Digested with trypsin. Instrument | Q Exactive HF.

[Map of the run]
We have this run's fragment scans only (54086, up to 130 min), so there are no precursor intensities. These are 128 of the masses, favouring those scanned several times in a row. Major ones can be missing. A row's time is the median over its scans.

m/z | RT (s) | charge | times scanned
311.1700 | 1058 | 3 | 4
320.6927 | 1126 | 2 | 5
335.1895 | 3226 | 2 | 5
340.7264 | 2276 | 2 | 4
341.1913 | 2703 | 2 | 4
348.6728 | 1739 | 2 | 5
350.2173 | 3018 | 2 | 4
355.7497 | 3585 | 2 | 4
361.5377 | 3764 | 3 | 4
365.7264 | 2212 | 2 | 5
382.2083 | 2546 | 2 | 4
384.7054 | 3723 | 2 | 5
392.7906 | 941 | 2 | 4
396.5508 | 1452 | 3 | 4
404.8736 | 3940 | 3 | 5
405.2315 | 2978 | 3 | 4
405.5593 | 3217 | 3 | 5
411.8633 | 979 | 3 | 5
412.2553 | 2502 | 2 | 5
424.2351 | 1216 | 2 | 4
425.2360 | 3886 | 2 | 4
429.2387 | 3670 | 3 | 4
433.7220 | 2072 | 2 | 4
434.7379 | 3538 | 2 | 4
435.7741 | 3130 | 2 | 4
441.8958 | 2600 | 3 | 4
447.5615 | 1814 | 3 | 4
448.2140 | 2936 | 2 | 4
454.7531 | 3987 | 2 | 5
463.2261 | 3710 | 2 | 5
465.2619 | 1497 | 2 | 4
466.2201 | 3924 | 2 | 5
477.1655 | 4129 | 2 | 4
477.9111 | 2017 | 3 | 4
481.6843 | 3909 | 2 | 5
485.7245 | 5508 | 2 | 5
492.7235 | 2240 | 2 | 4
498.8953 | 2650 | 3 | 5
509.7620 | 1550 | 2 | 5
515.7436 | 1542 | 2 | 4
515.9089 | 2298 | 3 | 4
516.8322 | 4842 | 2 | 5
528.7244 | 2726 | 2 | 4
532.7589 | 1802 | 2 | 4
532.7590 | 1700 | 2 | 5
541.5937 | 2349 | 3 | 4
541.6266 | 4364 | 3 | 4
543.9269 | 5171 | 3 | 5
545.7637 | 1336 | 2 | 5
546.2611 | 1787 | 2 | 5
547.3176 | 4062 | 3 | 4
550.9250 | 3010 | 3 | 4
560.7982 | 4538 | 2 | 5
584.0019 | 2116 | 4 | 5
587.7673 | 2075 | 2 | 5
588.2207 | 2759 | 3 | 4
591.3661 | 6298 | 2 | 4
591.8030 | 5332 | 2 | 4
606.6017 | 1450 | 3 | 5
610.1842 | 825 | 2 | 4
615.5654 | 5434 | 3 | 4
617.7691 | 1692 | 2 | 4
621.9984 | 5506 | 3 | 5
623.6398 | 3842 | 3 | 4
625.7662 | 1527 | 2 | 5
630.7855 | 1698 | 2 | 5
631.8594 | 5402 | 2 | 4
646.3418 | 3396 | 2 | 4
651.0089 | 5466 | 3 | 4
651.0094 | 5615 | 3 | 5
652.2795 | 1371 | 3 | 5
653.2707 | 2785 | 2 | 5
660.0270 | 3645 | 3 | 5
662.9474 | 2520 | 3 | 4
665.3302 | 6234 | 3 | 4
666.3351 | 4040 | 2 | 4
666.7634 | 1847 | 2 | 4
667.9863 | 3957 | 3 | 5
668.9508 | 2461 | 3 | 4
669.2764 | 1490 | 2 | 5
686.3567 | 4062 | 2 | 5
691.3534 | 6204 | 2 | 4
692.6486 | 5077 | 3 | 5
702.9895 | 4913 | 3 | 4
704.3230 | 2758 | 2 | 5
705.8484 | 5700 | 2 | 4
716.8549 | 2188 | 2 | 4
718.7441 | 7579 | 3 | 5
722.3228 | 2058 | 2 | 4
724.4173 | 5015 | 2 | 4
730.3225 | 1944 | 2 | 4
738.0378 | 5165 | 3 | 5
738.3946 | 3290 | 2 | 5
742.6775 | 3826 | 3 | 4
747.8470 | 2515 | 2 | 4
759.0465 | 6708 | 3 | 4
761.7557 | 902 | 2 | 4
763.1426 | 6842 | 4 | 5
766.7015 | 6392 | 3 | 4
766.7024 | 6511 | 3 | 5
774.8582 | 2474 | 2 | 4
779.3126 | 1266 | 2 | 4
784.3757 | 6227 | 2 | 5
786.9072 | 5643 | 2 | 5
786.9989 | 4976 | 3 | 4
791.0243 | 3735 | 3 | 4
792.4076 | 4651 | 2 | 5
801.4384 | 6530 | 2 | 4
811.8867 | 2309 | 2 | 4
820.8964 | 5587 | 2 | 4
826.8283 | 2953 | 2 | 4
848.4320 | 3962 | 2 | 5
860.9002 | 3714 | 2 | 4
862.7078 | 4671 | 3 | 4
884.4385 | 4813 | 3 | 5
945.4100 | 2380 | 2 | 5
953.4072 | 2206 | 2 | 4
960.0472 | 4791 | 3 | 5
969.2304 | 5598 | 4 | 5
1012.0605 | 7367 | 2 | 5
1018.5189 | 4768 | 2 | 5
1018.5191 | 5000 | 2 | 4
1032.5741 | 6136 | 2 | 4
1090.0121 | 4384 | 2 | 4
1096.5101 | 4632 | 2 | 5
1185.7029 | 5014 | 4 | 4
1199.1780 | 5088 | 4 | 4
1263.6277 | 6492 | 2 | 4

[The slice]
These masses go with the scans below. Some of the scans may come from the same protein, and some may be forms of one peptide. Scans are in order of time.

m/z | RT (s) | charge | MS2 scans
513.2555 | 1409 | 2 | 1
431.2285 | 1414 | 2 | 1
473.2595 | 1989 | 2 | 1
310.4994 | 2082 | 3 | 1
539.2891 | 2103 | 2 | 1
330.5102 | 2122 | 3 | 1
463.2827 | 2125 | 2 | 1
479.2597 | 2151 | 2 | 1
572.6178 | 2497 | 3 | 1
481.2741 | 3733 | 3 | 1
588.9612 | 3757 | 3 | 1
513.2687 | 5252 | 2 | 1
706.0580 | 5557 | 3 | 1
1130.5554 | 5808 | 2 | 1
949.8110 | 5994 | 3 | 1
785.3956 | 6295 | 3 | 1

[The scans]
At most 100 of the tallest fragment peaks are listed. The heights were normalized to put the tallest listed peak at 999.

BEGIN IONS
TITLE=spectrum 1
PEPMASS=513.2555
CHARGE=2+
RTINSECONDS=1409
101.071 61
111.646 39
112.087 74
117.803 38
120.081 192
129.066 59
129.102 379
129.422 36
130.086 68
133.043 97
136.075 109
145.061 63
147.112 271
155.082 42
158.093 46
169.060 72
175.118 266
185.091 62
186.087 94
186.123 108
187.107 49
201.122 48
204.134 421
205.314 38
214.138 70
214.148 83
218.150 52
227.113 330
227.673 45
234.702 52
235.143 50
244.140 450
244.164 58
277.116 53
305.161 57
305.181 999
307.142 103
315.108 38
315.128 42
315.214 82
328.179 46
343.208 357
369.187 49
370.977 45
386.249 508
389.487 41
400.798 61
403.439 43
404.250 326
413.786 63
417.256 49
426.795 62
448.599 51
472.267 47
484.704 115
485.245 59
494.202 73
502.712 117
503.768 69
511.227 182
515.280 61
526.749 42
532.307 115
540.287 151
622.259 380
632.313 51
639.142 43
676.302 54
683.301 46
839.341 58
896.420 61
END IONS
Peptide candidates:
#1 SRVC(triox)QVTGK (highly likely)
Explained peaks: 147.112 is y1, 204.134 is y2, 305.181 is y3, 404.250 is y4, 532.307 is y5, 683.301 is y6, 244.140 is b2, 343.208 is b3, 494.202 is b4, 622.259 is b5, 129.102 is y1-H2O, 130.086 is y1-NH3, 186.123 is y2-H2O, 187.107 is y2-NH3, 515.280 is y5-NH3, 227.113 is b2-NH3, 315.214 is a3, 201.122 is VT internal, 101.071 is imm(Q), 112.087 is imm(R-NH3)

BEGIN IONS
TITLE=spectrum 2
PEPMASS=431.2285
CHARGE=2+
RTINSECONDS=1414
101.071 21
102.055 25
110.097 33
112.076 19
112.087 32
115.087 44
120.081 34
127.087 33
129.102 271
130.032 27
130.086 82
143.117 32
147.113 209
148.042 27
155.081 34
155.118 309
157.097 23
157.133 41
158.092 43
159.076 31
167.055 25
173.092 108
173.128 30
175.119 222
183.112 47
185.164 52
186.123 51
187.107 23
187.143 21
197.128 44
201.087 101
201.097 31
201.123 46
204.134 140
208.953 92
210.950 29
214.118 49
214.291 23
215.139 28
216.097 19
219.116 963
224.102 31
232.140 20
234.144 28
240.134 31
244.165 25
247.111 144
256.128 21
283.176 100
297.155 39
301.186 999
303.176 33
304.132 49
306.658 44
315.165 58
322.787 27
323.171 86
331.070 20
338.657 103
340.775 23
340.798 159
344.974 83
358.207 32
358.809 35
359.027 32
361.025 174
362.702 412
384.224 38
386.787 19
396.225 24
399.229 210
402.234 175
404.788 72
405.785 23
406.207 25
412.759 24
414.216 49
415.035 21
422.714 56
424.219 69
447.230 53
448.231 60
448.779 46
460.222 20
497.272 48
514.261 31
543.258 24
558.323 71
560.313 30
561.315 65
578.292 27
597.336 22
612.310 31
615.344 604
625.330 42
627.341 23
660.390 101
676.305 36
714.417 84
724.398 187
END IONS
Peptide candidates:
#1 M(ox)VGGVTPGK (almost certain)
Explained peaks: 147.113 is y1, 204.134 is y2, 301.186 is y3, 402.234 is y4, 558.323 is y6, 615.344 is y7, 714.417 is y8, 247.111 is b2, 304.132 is b3, 460.222 is b5, 129.102 is y1-H2O, 130.086 is y1-NH3, 186.123 is y2-H2O, 187.107 is y2-NH3, 283.176 is y3-H2O, 384.224 is y4-H2O, 597.336 is y7-H2O, 183.112 is b2-CH4SO, 240.134 is b3-CH4SO, 297.155 is b4-CH4SO, 396.225 is b5-CH4SO, 497.272 is b6-CH4SO, 543.258 is b6-H2O, 219.116 is a2, 399.229 is parent-CH4SO++, 422.714 is parent-NH3++, 127.087 is PG-CO internal, 155.081 is PG internal, 157.097 is VG internal, 173.128 is VT-CO internal, 201.123 is VT internal, 214.118 is VGG internal, 256.128 is TPG internal, 315.165 is GGVT internal

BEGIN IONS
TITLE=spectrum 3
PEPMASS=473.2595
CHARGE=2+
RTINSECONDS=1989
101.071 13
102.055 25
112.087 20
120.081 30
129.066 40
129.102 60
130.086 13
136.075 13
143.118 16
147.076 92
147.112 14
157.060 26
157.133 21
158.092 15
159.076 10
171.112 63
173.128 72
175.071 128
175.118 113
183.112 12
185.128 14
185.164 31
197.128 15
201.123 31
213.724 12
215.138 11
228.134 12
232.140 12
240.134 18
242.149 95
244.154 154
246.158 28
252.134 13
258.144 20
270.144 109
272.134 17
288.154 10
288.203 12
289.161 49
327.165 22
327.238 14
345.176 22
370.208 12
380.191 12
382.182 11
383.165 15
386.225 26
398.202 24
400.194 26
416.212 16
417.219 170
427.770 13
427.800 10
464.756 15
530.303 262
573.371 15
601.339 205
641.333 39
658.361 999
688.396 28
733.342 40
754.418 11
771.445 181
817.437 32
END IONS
Peptide candidates:
#1 SSLGAIQNR (almost certain)
Explained peaks: 175.118 is y1, 289.161 is y2, 417.219 is y3, 530.303 is y4, 601.339 is y5, 658.361 is y6, 771.445 is y7, 386.225 is y7++, 175.071 is b2, 288.154 is b3, 345.176 is b4, 416.212 is b5, 158.092 is y1-NH3, 272.134 is y2-NH3, 400.194 is y3-NH3, 641.333 is y6-NH3, 754.418 is y7-NH3, 157.060 is b2-H2O, 270.144 is b3-H2O, 327.165 is b4-H2O, 398.202 is b5-H2O, 147.076 is a2, 129.066 is GA internal, 143.118 is LG-CO internal, 157.133 is AI-CO internal, 171.112 is LG internal, 173.128 is SL-CO internal, 183.112 is SL-H2O internal, 185.128 is AI internal, 201.123 is SL internal, 240.134 is SLG-H2O internal, 242.149 is IQ internal, 258.144 is SLG internal, 370.208 is GAIQ internal, 101.071 is imm(Q), 112.087 is imm(R-NH3)

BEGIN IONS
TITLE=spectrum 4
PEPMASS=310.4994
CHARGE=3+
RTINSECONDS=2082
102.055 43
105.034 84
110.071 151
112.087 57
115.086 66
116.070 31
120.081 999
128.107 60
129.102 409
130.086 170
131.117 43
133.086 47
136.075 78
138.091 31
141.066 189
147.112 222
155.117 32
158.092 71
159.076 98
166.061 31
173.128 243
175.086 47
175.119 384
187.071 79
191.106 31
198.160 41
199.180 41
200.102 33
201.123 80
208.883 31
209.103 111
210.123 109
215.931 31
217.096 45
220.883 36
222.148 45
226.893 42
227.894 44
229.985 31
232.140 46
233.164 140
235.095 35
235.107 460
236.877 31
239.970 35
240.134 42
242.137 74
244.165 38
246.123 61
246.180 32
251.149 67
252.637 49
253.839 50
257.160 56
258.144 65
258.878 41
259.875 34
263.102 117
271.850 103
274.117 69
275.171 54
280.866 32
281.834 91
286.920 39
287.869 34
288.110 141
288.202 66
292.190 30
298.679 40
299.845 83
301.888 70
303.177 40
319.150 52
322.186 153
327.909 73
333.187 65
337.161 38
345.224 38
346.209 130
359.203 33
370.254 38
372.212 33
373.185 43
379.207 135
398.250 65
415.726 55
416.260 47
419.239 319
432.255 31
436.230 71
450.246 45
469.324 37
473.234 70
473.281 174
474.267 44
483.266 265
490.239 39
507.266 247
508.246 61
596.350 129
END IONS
Peptide candidates:
#1 ADFLHAQK (almost certain)
Explained peaks: 147.112 is y1, 275.171 is y2, 138.091 is y2++, 346.209 is y3, 483.266 is y4, 242.137 is y4++, 596.350 is y5, 298.679 is y5++, 372.212 is y6++, 187.071 is b2, 129.102 is y1-H2O, 130.086 is y1-NH3, 257.160 is y2-H2O, 258.144 is y2-NH3, 159.076 is a2, 322.186 is LHA internal, 337.161 is HAQ internal, 450.246 is LHAQ internal, 110.071 is imm(H), 120.081 is imm(F)

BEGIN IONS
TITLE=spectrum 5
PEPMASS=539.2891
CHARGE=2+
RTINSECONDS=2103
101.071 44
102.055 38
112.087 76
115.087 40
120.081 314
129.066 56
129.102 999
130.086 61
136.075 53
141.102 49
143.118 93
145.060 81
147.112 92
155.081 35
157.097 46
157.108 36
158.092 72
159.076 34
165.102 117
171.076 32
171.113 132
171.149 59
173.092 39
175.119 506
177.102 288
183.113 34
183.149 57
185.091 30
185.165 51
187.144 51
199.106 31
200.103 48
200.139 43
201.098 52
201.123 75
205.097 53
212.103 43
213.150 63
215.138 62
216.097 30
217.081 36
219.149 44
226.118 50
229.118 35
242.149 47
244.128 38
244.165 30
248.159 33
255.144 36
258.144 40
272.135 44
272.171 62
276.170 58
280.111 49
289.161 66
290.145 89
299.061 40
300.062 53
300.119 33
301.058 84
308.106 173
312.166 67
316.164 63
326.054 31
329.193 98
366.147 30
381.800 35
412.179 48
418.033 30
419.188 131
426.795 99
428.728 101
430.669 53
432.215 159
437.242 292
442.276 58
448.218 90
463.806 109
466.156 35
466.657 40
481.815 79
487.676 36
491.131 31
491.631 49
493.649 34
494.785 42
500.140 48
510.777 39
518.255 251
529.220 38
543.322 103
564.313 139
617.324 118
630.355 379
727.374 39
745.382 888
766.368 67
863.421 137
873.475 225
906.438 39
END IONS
Peptide candidates:
#1 GFKDSTLGPR (almost certain)
Explained peaks: 175.119 is y1, 272.171 is y2, 329.193 is y3, 442.276 is y4, 543.322 is y5, 630.355 is y6, 745.382 is y7, 873.475 is y8, 437.242 is y8++, 510.777 is y9++, 205.097 is b2, 448.218 is b4, 157.108 is y1-H2O, 158.092 is y1-NH3, 255.144 is y2-NH3, 312.166 is y3-NH3, 727.374 is y7-H2O, 428.728 is y8-NH3++, 316.164 is b3-NH3, 177.102 is a2, 112.087 is imm(R-NH3), 120.081 is imm(F)

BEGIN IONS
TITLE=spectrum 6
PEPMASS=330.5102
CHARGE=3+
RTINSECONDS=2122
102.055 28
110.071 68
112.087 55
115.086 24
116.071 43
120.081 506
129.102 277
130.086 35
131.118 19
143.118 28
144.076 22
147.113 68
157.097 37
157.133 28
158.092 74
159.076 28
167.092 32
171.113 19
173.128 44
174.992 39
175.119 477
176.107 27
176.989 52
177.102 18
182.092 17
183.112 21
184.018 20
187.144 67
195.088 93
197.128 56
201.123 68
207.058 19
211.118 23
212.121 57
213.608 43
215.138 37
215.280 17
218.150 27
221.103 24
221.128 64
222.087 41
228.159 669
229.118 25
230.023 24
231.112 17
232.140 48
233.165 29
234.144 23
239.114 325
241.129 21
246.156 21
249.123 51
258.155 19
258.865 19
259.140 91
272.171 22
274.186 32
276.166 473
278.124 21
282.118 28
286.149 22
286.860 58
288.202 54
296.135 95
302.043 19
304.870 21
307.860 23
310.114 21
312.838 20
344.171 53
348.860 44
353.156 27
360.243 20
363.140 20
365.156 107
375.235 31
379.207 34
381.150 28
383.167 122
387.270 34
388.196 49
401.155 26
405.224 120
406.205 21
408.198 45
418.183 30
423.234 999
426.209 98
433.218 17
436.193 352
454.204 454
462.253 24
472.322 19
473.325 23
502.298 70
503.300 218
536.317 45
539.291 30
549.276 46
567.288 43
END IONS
Peptide candidates:
#1 THGSALFTR (almost certain)
Explained peaks: 175.119 is y1, 276.166 is y2, 423.234 is y3, 212.121 is y3++, 536.317 is y4, 239.114 is b2, 296.135 is b3, 383.167 is b4, 454.204 is b5, 567.288 is b6, 158.092 is y1-NH3, 258.155 is y2-H2O, 259.140 is y2-NH3, 405.224 is y3-H2O, 406.205 is y3-NH3, 221.103 is b2-H2O, 278.124 is b3-H2O, 365.156 is b4-H2O, 436.193 is b5-H2O, 549.276 is b6-H2O, 211.118 is a2, 426.209 is a5, 539.291 is a6, 159.076 is SA internal, 167.092 is HG-CO internal, 195.088 is HG internal, 221.128 is FT-CO internal, 231.112 is FT-H2O internal, 249.123 is FT internal, 282.118 is HGS internal, 353.156 is HGSA internal, 110.071 is imm(H), 112.087 is imm(R-NH3), 120.081 is imm(F)

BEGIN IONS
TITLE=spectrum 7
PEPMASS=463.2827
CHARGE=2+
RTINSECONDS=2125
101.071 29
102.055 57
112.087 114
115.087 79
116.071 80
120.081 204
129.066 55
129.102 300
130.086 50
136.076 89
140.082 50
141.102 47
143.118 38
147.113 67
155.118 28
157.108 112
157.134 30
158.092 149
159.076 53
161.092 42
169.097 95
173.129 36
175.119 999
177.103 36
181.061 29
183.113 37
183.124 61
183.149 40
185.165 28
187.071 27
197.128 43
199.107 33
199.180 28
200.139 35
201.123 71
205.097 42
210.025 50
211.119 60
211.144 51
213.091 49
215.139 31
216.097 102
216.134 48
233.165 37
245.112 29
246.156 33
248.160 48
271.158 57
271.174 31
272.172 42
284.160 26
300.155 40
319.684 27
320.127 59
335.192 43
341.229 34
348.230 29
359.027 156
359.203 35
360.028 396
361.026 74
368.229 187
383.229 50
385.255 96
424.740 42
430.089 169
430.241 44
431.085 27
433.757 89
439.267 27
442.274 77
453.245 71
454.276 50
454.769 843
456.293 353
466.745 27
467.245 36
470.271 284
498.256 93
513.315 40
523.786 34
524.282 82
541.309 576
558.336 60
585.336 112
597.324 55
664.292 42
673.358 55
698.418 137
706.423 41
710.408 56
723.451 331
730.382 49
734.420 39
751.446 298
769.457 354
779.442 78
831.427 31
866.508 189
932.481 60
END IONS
Peptide candidates:
#1 RALEAPLR (almost certain)
Explained peaks: 175.119 is y1, 385.255 is y3, 456.293 is y4, 585.336 is y5, 698.418 is y6, 769.457 is y7, 341.229 is b3, 470.271 is b4, 541.309 is b5, 271.158 is b5++, 319.684 is b6++, 751.446 is b7, 157.108 is y1-H2O, 158.092 is y1-NH3, 271.174 is y2-NH3, 368.229 is y3-NH3, 439.267 is y4-NH3, 211.119 is b2-NH3, 453.245 is b4-NH3, 524.282 is b5-NH3, 734.420 is b7-NH3, 442.274 is a4, 513.315 is a5, 723.451 is a7, 454.276 is parent-H2O++, 454.769 is parent-NH3++, 141.102 is AP-CO internal, 169.097 is AP internal, 183.149 is PL-CO internal, 211.144 is PL internal, 102.055 is imm(E), 112.087 is imm(R-NH3)

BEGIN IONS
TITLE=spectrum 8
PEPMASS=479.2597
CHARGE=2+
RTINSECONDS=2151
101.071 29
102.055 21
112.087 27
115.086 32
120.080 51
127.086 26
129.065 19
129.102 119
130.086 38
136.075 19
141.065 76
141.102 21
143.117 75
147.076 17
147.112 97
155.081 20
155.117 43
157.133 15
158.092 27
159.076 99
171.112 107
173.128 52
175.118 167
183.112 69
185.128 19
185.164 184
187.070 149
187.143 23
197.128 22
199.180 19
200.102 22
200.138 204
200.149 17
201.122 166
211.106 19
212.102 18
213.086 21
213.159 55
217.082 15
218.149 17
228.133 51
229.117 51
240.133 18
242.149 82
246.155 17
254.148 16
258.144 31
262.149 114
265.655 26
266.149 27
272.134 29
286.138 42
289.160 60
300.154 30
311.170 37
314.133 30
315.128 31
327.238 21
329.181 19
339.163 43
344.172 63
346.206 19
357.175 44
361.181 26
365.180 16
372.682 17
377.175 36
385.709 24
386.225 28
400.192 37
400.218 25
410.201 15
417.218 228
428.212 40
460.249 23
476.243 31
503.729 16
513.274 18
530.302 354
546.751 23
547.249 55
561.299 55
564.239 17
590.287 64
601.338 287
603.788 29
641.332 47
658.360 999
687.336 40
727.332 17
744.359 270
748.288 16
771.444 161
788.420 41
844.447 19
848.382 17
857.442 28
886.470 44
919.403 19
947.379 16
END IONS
Peptide candidates:
#1 ADLGAIQNR (almost certain)
Explained peaks: 175.118 is y1, 289.160 is y2, 417.218 is y3, 530.302 is y4, 265.655 is y4++, 601.338 is y5, 658.360 is y6, 771.444 is y7, 386.225 is y7++, 886.470 is y8, 187.070 is b2, 300.154 is b3, 357.175 is b4, 428.212 is b5, 158.092 is y1-NH3, 272.134 is y2-NH3, 400.192 is y3-NH3, 513.274 is y4-NH3, 641.332 is y6-NH3, 339.163 is b4-H2O, 410.201 is b5-H2O, 159.076 is a2, 329.181 is a4, 400.218 is a5, 129.065 is GA internal, 143.117 is LG-CO internal, 157.133 is AI-CO internal, 171.112 is LG internal, 185.128 is AI internal, 201.122 is DL-CO internal, 229.117 is DL internal, 242.149 is IQ internal, 286.138 is DLG internal, 101.071 is imm(Q), 112.087 is imm(R-NH3)

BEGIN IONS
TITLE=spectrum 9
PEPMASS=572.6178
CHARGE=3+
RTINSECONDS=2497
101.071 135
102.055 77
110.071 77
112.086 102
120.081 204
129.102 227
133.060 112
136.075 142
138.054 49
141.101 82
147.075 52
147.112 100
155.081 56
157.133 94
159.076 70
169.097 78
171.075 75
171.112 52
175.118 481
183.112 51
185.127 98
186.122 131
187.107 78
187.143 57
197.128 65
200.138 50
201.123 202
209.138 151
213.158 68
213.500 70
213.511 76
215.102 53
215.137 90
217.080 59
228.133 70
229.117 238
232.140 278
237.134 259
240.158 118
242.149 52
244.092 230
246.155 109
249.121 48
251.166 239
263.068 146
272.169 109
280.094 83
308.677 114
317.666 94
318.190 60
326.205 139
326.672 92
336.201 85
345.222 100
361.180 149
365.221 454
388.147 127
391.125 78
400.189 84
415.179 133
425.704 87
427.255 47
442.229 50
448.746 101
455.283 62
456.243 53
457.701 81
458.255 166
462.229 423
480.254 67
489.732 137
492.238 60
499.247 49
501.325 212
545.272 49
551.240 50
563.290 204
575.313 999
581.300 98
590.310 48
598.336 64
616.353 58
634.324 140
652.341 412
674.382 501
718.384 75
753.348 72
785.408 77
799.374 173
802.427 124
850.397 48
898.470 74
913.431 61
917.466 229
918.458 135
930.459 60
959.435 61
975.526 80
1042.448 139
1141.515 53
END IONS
Peptide candidates:
#1 HVVGSTAM(ox)DQVLTEGR (almost certain)
Explained peaks: 175.118 is y1, 232.140 is y2, 361.180 is y3, 462.229 is y4, 575.313 is y5, 674.382 is y6, 802.427 is y7, 917.466 is y8, 237.134 is b2, 336.201 is b3, 480.254 is b5, 581.300 is b6, 652.341 is b7, 326.672 is b7++, 799.374 is b8, 400.189 is b8++, 457.701 is b9++, 1042.448 is b10, 1141.515 is b11, 785.408 is y7-NH3, 318.190 is b3-H2O, 563.290 is b6-H2O, 634.324 is b7-H2O, 317.666 is b7-H2O++, 850.397 is b9-CH4SO, 209.138 is a2, 187.143 is LT-CO internal, 197.128 is LT-H2O internal, 200.138 is QV-CO internal, 213.158 is VL internal, 215.137 is LT internal, 228.133 is QV internal, 244.092 is DQ internal, 263.068 is M(ox)D internal, 391.125 is M(ox)DQ internal, 456.243 is DQVL internal, 101.071 is imm(Q), 102.055 is imm(E), 110.071 is imm(H), 112.086 is imm(R-NH3)

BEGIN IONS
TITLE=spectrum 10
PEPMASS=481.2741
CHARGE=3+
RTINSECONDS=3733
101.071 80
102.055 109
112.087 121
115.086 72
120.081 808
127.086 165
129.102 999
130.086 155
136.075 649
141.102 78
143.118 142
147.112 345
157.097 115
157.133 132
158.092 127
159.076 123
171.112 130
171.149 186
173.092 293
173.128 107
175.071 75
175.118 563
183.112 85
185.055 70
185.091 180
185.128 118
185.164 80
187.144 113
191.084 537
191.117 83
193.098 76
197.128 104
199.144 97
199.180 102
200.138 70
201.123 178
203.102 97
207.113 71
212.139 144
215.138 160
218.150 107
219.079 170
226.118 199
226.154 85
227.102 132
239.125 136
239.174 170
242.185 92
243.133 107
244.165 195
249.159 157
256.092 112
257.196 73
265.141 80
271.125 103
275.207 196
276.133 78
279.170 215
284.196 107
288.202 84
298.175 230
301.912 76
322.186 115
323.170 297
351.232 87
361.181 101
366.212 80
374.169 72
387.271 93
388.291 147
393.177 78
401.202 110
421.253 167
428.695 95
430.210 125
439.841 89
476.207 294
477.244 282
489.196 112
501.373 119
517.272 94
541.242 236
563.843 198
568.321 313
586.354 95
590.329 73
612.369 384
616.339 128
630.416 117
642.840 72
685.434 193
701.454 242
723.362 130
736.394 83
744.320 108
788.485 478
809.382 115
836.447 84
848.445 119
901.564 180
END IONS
Peptide candidates:
#1 M(ox)APPQISAE(me)VLKK (more likely than not)
Explained peaks: 147.112 is y1, 275.207 is y2, 388.291 is y3, 630.416 is y5, 701.454 is y6, 351.232 is y6++, 788.485 is y7, 901.564 is y8, 563.843 is y10++, 612.369 is y11++, 219.079 is b2, 541.242 is b5, 129.102 is y1-H2O, 130.086 is y1-NH3, 257.196 is y2-H2O, 477.244 is b5-CH4SO, 590.329 is b6-CH4SO, 191.084 is a2, 323.170 is PPQ internal, 401.202 is SAE(me)V internal, 101.071 is imm(Q)

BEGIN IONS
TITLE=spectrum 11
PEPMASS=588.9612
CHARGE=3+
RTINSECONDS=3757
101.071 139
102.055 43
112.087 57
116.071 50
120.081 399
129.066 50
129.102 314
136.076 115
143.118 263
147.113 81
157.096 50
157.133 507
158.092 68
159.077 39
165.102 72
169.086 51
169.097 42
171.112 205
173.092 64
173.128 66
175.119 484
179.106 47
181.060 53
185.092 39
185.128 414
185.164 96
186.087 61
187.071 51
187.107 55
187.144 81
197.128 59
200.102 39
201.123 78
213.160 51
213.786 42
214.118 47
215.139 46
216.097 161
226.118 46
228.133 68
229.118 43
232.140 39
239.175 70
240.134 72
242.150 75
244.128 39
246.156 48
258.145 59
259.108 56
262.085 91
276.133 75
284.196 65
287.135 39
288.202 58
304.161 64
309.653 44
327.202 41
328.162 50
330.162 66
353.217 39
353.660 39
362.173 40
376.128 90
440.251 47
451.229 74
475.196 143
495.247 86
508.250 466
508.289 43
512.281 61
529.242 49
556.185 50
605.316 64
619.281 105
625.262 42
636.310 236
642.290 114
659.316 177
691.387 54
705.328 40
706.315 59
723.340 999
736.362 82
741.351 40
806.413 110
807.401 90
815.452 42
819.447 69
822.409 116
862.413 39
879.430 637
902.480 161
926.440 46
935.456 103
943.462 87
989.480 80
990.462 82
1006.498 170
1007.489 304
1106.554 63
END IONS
Peptide candidates:
#1 ALVNNM(ox)VQGVSQGFER (almost certain)
Explained peaks: 175.119 is y1, 304.161 is y2, 451.229 is y3, 226.118 is y3++, 508.250 is y4, 636.310 is y5, 723.340 is y6, 362.173 is y6++, 822.409 is y7, 879.430 is y8, 1007.489 is y9, 1106.554 is y10, 185.128 is b2, 284.196 is b3, 512.281 is b5, 659.316 is b6, 943.462 is b9, 158.092 is y1-NH3, 287.135 is y2-NH3, 619.281 is y5-NH3, 309.653 is y5-H2O++, 705.328 is y6-H2O, 706.315 is y6-NH3, 353.660 is y6-NH3++, 989.480 is y9-H2O, 990.462 is y9-NH3, 642.290 is b6-NH3, 926.440 is b9-NH3, 157.133 is a2, 129.102 is GV-CO internal, 157.096 is GV internal, 169.097 is VS-H2O internal, 185.164 is LV-CO internal, 186.087 is QG internal, 187.107 is VS internal, 213.160 is LV internal, 214.118 is VN internal, 216.097 is SQ internal, 228.133 is VQ internal, 244.128 is GVS internal, 262.085 is NM(ox) internal, 327.202 is LVN internal, 328.162 is VNN internal, 376.128 is NNM(ox) internal, 475.196 is VNNM(ox) internal, 101.071 is imm(Q), 102.055 is imm(E), 112.087 is imm(R-NH3), 120.081 is imm(F)

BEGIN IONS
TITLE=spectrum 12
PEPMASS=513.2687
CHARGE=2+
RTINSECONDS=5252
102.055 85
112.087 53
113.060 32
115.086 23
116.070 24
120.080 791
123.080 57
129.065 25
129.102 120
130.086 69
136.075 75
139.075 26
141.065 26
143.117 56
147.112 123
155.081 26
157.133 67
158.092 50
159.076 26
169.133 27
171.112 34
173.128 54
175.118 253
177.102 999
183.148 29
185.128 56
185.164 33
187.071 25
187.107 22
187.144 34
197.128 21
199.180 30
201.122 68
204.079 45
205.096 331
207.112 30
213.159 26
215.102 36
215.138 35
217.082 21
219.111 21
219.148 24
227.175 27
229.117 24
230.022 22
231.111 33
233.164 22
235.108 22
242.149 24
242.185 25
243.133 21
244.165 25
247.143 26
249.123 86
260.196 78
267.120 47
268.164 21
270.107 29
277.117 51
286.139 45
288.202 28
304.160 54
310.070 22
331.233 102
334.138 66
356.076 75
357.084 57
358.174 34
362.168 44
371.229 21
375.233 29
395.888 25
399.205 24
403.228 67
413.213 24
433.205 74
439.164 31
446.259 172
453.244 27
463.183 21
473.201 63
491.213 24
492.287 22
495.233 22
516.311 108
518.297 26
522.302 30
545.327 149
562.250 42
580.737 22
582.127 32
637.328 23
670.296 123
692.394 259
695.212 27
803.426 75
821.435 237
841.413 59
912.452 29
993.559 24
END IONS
Peptide candidates:
#1 GFEFVDAIK (almost certain)
Explained peaks: 147.112 is y1, 260.196 is y2, 331.233 is y3, 446.259 is y4, 545.327 is y5, 692.394 is y6, 821.435 is y7, 205.096 is b2, 334.138 is b3, 129.102 is y1-H2O, 130.086 is y1-NH3, 242.185 is y2-H2O, 803.426 is y7-H2O, 177.102 is a2, 157.133 is AI-CO internal, 159.076 is DA-CO internal, 185.128 is AI internal, 187.071 is DA internal, 187.107 is VD-CO internal, 215.102 is VD internal, 219.148 is FV-CO internal, 247.143 is FV internal, 249.123 is FE-CO internal, 277.117 is FE internal, 286.139 is VDA internal, 362.168 is FVD internal, 433.205 is FVDA internal, 491.213 is EFVD internal, 102.055 is imm(E), 120.080 is imm(F)

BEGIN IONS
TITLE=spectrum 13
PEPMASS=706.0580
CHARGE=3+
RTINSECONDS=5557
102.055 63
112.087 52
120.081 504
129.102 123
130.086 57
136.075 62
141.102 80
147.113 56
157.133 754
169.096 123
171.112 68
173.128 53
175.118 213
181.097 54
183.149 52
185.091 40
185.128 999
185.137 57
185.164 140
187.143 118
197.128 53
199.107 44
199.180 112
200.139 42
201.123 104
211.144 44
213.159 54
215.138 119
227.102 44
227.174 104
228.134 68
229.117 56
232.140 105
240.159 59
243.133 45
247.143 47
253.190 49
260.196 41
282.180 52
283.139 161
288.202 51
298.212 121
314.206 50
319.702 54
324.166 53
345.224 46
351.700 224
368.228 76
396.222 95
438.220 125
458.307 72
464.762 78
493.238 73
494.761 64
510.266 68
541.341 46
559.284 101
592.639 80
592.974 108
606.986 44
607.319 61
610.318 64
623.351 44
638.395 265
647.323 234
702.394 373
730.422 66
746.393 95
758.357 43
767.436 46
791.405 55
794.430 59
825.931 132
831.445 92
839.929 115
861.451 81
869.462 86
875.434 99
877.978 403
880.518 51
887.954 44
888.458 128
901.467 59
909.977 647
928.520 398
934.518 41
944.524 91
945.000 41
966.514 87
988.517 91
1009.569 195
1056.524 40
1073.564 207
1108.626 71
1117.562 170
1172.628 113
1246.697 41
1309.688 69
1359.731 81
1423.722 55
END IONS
Peptide candidates:
#1 AIIPANINHTE(me)LEPMIIGR (highly likely)
Explained peaks: 175.118 is y1, 232.140 is y2, 345.224 is y3, 458.307 is y4, 928.520 is y8, 464.762 is y8++, 1172.628 is y10, 1309.688 is y11, 1423.722 is y12, 825.931 is y14++, 861.451 is y15++, 909.977 is y16++, 606.986 is y16+++, 966.514 is y17++, 185.128 is b2, 298.212 is b3, 944.524 is b9, 901.467 is y16-NH3++, 157.133 is a2, 282.180 is IPA internal, 283.139 is PAN internal, 396.222 is IPAN internal, 510.266 is PANIN internal, 647.323 is PANINH internal, 102.055 is imm(E), 112.087 is imm(R-NH3), 607.319 is y16+++ M+1

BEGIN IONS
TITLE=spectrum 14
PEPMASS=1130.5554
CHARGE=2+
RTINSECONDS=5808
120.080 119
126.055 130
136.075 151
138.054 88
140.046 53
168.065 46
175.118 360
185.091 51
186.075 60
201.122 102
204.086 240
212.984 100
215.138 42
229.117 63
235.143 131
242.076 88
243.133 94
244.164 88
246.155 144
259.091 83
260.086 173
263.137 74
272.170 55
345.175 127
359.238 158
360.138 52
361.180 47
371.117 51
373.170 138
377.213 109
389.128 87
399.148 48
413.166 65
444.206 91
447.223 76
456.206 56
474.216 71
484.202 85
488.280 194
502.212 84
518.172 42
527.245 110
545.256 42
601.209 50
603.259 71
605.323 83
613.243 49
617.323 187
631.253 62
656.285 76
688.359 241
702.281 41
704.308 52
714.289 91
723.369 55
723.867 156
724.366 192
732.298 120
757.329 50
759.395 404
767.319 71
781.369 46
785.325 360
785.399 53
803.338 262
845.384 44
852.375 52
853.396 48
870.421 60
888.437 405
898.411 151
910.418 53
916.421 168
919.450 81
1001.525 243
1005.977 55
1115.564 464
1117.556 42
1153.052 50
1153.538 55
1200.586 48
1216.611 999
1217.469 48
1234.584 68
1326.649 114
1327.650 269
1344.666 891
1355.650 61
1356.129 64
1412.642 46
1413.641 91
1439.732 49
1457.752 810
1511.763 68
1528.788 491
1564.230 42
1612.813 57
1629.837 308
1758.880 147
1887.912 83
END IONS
Peptide candidates:
#1 GSDIEETALQTNLEAAEEIAR (almost certain)
Explained peaks: 175.118 is y1, 246.155 is y2, 359.238 is y3, 488.280 is y4, 617.323 is y5, 688.359 is y6, 759.395 is y7, 888.437 is y8, 1001.525 is y9, 1115.564 is y10, 1216.611 is y11, 1344.666 is y12, 1457.752 is y13, 1528.788 is y14, 1629.837 is y15, 1758.880 is y16, 1887.912 is y17, 260.086 is b3, 373.170 is b4, 502.212 is b5, 631.253 is b6, 732.298 is b7, 803.338 is b8, 916.421 is b9, 870.421 is y8-H2O, 1326.649 is y12-H2O, 1327.650 is y12-NH3, 1439.732 is y13-H2O, 1511.763 is y14-NH3, 1612.813 is y15-NH3, 242.076 is b3-H2O, 484.202 is b5-H2O, 613.243 is b6-H2O, 714.289 is b7-H2O, 785.325 is b8-H2O, 898.411 is b9-H2O, 345.175 is a4, 474.216 is a5, 603.259 is a6, 704.308 is a7, 201.122 is DI-CO internal, 215.138 is IE-CO internal, 229.117 is DI internal, 243.133 is IE internal, 259.091 is EE internal, 360.138 is EET internal

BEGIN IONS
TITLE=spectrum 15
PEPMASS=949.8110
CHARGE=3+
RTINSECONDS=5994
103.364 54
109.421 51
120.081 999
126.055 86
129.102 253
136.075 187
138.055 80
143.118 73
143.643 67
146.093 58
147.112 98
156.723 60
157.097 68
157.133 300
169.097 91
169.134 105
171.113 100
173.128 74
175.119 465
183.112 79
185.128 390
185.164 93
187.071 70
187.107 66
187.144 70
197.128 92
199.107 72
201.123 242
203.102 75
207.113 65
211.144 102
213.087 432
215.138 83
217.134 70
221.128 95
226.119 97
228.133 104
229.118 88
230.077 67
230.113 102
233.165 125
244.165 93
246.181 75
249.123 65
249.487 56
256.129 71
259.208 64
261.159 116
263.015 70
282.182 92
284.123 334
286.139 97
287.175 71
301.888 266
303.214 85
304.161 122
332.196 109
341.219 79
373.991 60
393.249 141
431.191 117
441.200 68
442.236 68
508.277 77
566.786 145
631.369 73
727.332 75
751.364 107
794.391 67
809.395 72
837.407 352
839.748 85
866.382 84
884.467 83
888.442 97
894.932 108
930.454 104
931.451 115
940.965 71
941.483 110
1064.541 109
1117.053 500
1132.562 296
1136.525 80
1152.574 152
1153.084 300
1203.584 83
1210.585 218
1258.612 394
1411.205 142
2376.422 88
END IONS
Peptide candidates:
#1 ALFPDAPYIARPGQINAWDNEDFVK (almost certain)
Explained peaks: 147.112 is y1, 246.181 is y2, 393.249 is y3, 197.128 is y3++, 508.277 is y4, 751.364 is y6, 866.382 is y7, 894.932 is y15++, 930.454 is y16++, 1117.053 is y19++, 1152.574 is y20++, 1258.612 is y22++, 185.128 is b2, 332.196 is b3, 129.102 is y1-H2O, 157.133 is a2, 284.123 is PDA internal, 431.191 is FPDA internal, 120.081 is imm(F), 136.075 is imm(Y), 1153.084 is y20++ M+1

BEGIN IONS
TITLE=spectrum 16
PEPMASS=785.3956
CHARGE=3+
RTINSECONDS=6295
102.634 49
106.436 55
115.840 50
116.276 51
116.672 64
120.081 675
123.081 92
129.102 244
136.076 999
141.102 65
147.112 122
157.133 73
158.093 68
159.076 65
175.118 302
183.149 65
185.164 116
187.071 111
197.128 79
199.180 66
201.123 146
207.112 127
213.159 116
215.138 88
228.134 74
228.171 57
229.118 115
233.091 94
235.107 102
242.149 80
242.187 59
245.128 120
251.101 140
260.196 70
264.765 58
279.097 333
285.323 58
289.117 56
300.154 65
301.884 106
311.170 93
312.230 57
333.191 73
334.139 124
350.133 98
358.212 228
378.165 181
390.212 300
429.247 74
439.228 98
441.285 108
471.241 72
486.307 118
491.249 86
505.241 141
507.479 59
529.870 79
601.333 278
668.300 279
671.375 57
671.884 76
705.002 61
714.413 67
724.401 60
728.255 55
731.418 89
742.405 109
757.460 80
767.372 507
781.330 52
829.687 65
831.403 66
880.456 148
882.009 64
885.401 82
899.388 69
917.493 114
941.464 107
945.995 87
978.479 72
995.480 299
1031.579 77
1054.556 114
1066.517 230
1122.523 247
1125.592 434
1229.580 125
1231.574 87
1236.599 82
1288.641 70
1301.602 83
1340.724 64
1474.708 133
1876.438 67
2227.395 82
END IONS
Peptide candidates:
#1 YDVLVVHDLAYADIVYDGWK (almost certain)
Explained peaks: 147.112 is y1, 333.191 is y2, 390.212 is y3, 505.241 is y4, 668.300 is y5, 767.372 is y6, 880.456 is y7, 995.480 is y8, 1066.517 is y9, 1229.580 is y10, 279.097 is b2, 378.165 is b3, 491.249 is b4, 941.464 is b8, 471.241 is b8++, 1054.556 is b9, 1125.592 is b10, 1288.641 is b11, 1474.708 is b13, 129.102 is y1-H2O, 671.375 is b6-H2O, 251.101 is a2, 159.076 is AD-CO internal, 185.164 is VL-CO internal, 187.071 is AD internal, 201.123 is DL-CO internal, 207.112 is AY-CO internal, 213.159 is VL internal, 229.118 is DL internal, 235.107 is AY internal, 300.154 is DLA internal, 350.133 is YAD internal, 136.076 is imm(Y)

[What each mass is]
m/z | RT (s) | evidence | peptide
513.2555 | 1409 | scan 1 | SRVC(triox)QVTGK
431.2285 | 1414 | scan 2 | M(ox)VGGVTPGK
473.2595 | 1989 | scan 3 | SSLGAIQNR
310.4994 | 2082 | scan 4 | ADFLHAQK
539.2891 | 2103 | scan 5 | GFKDSTLGPR
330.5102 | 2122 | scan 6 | THGSALFTR
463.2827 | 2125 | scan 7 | RALEAPLR
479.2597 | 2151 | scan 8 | ADLGAIQNR
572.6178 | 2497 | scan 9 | HVVGSTAM(ox)DQVLTEGR
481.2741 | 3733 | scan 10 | M(ox)APPQISAE(me)VLKK (uncertain)
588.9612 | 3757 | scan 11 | ALVNNM(ox)VQGVSQGFER
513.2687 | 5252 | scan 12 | GFEFVDAIK
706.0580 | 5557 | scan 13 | AIIPANINHTE(me)LEPMIIGR
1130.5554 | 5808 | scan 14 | GSDIEETALQTNLEAAEEIAR
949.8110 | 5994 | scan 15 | ALFPDAPYIARPGQINAWDNEDFVK
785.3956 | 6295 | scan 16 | YDVLVVHDLAYADIVYDGWK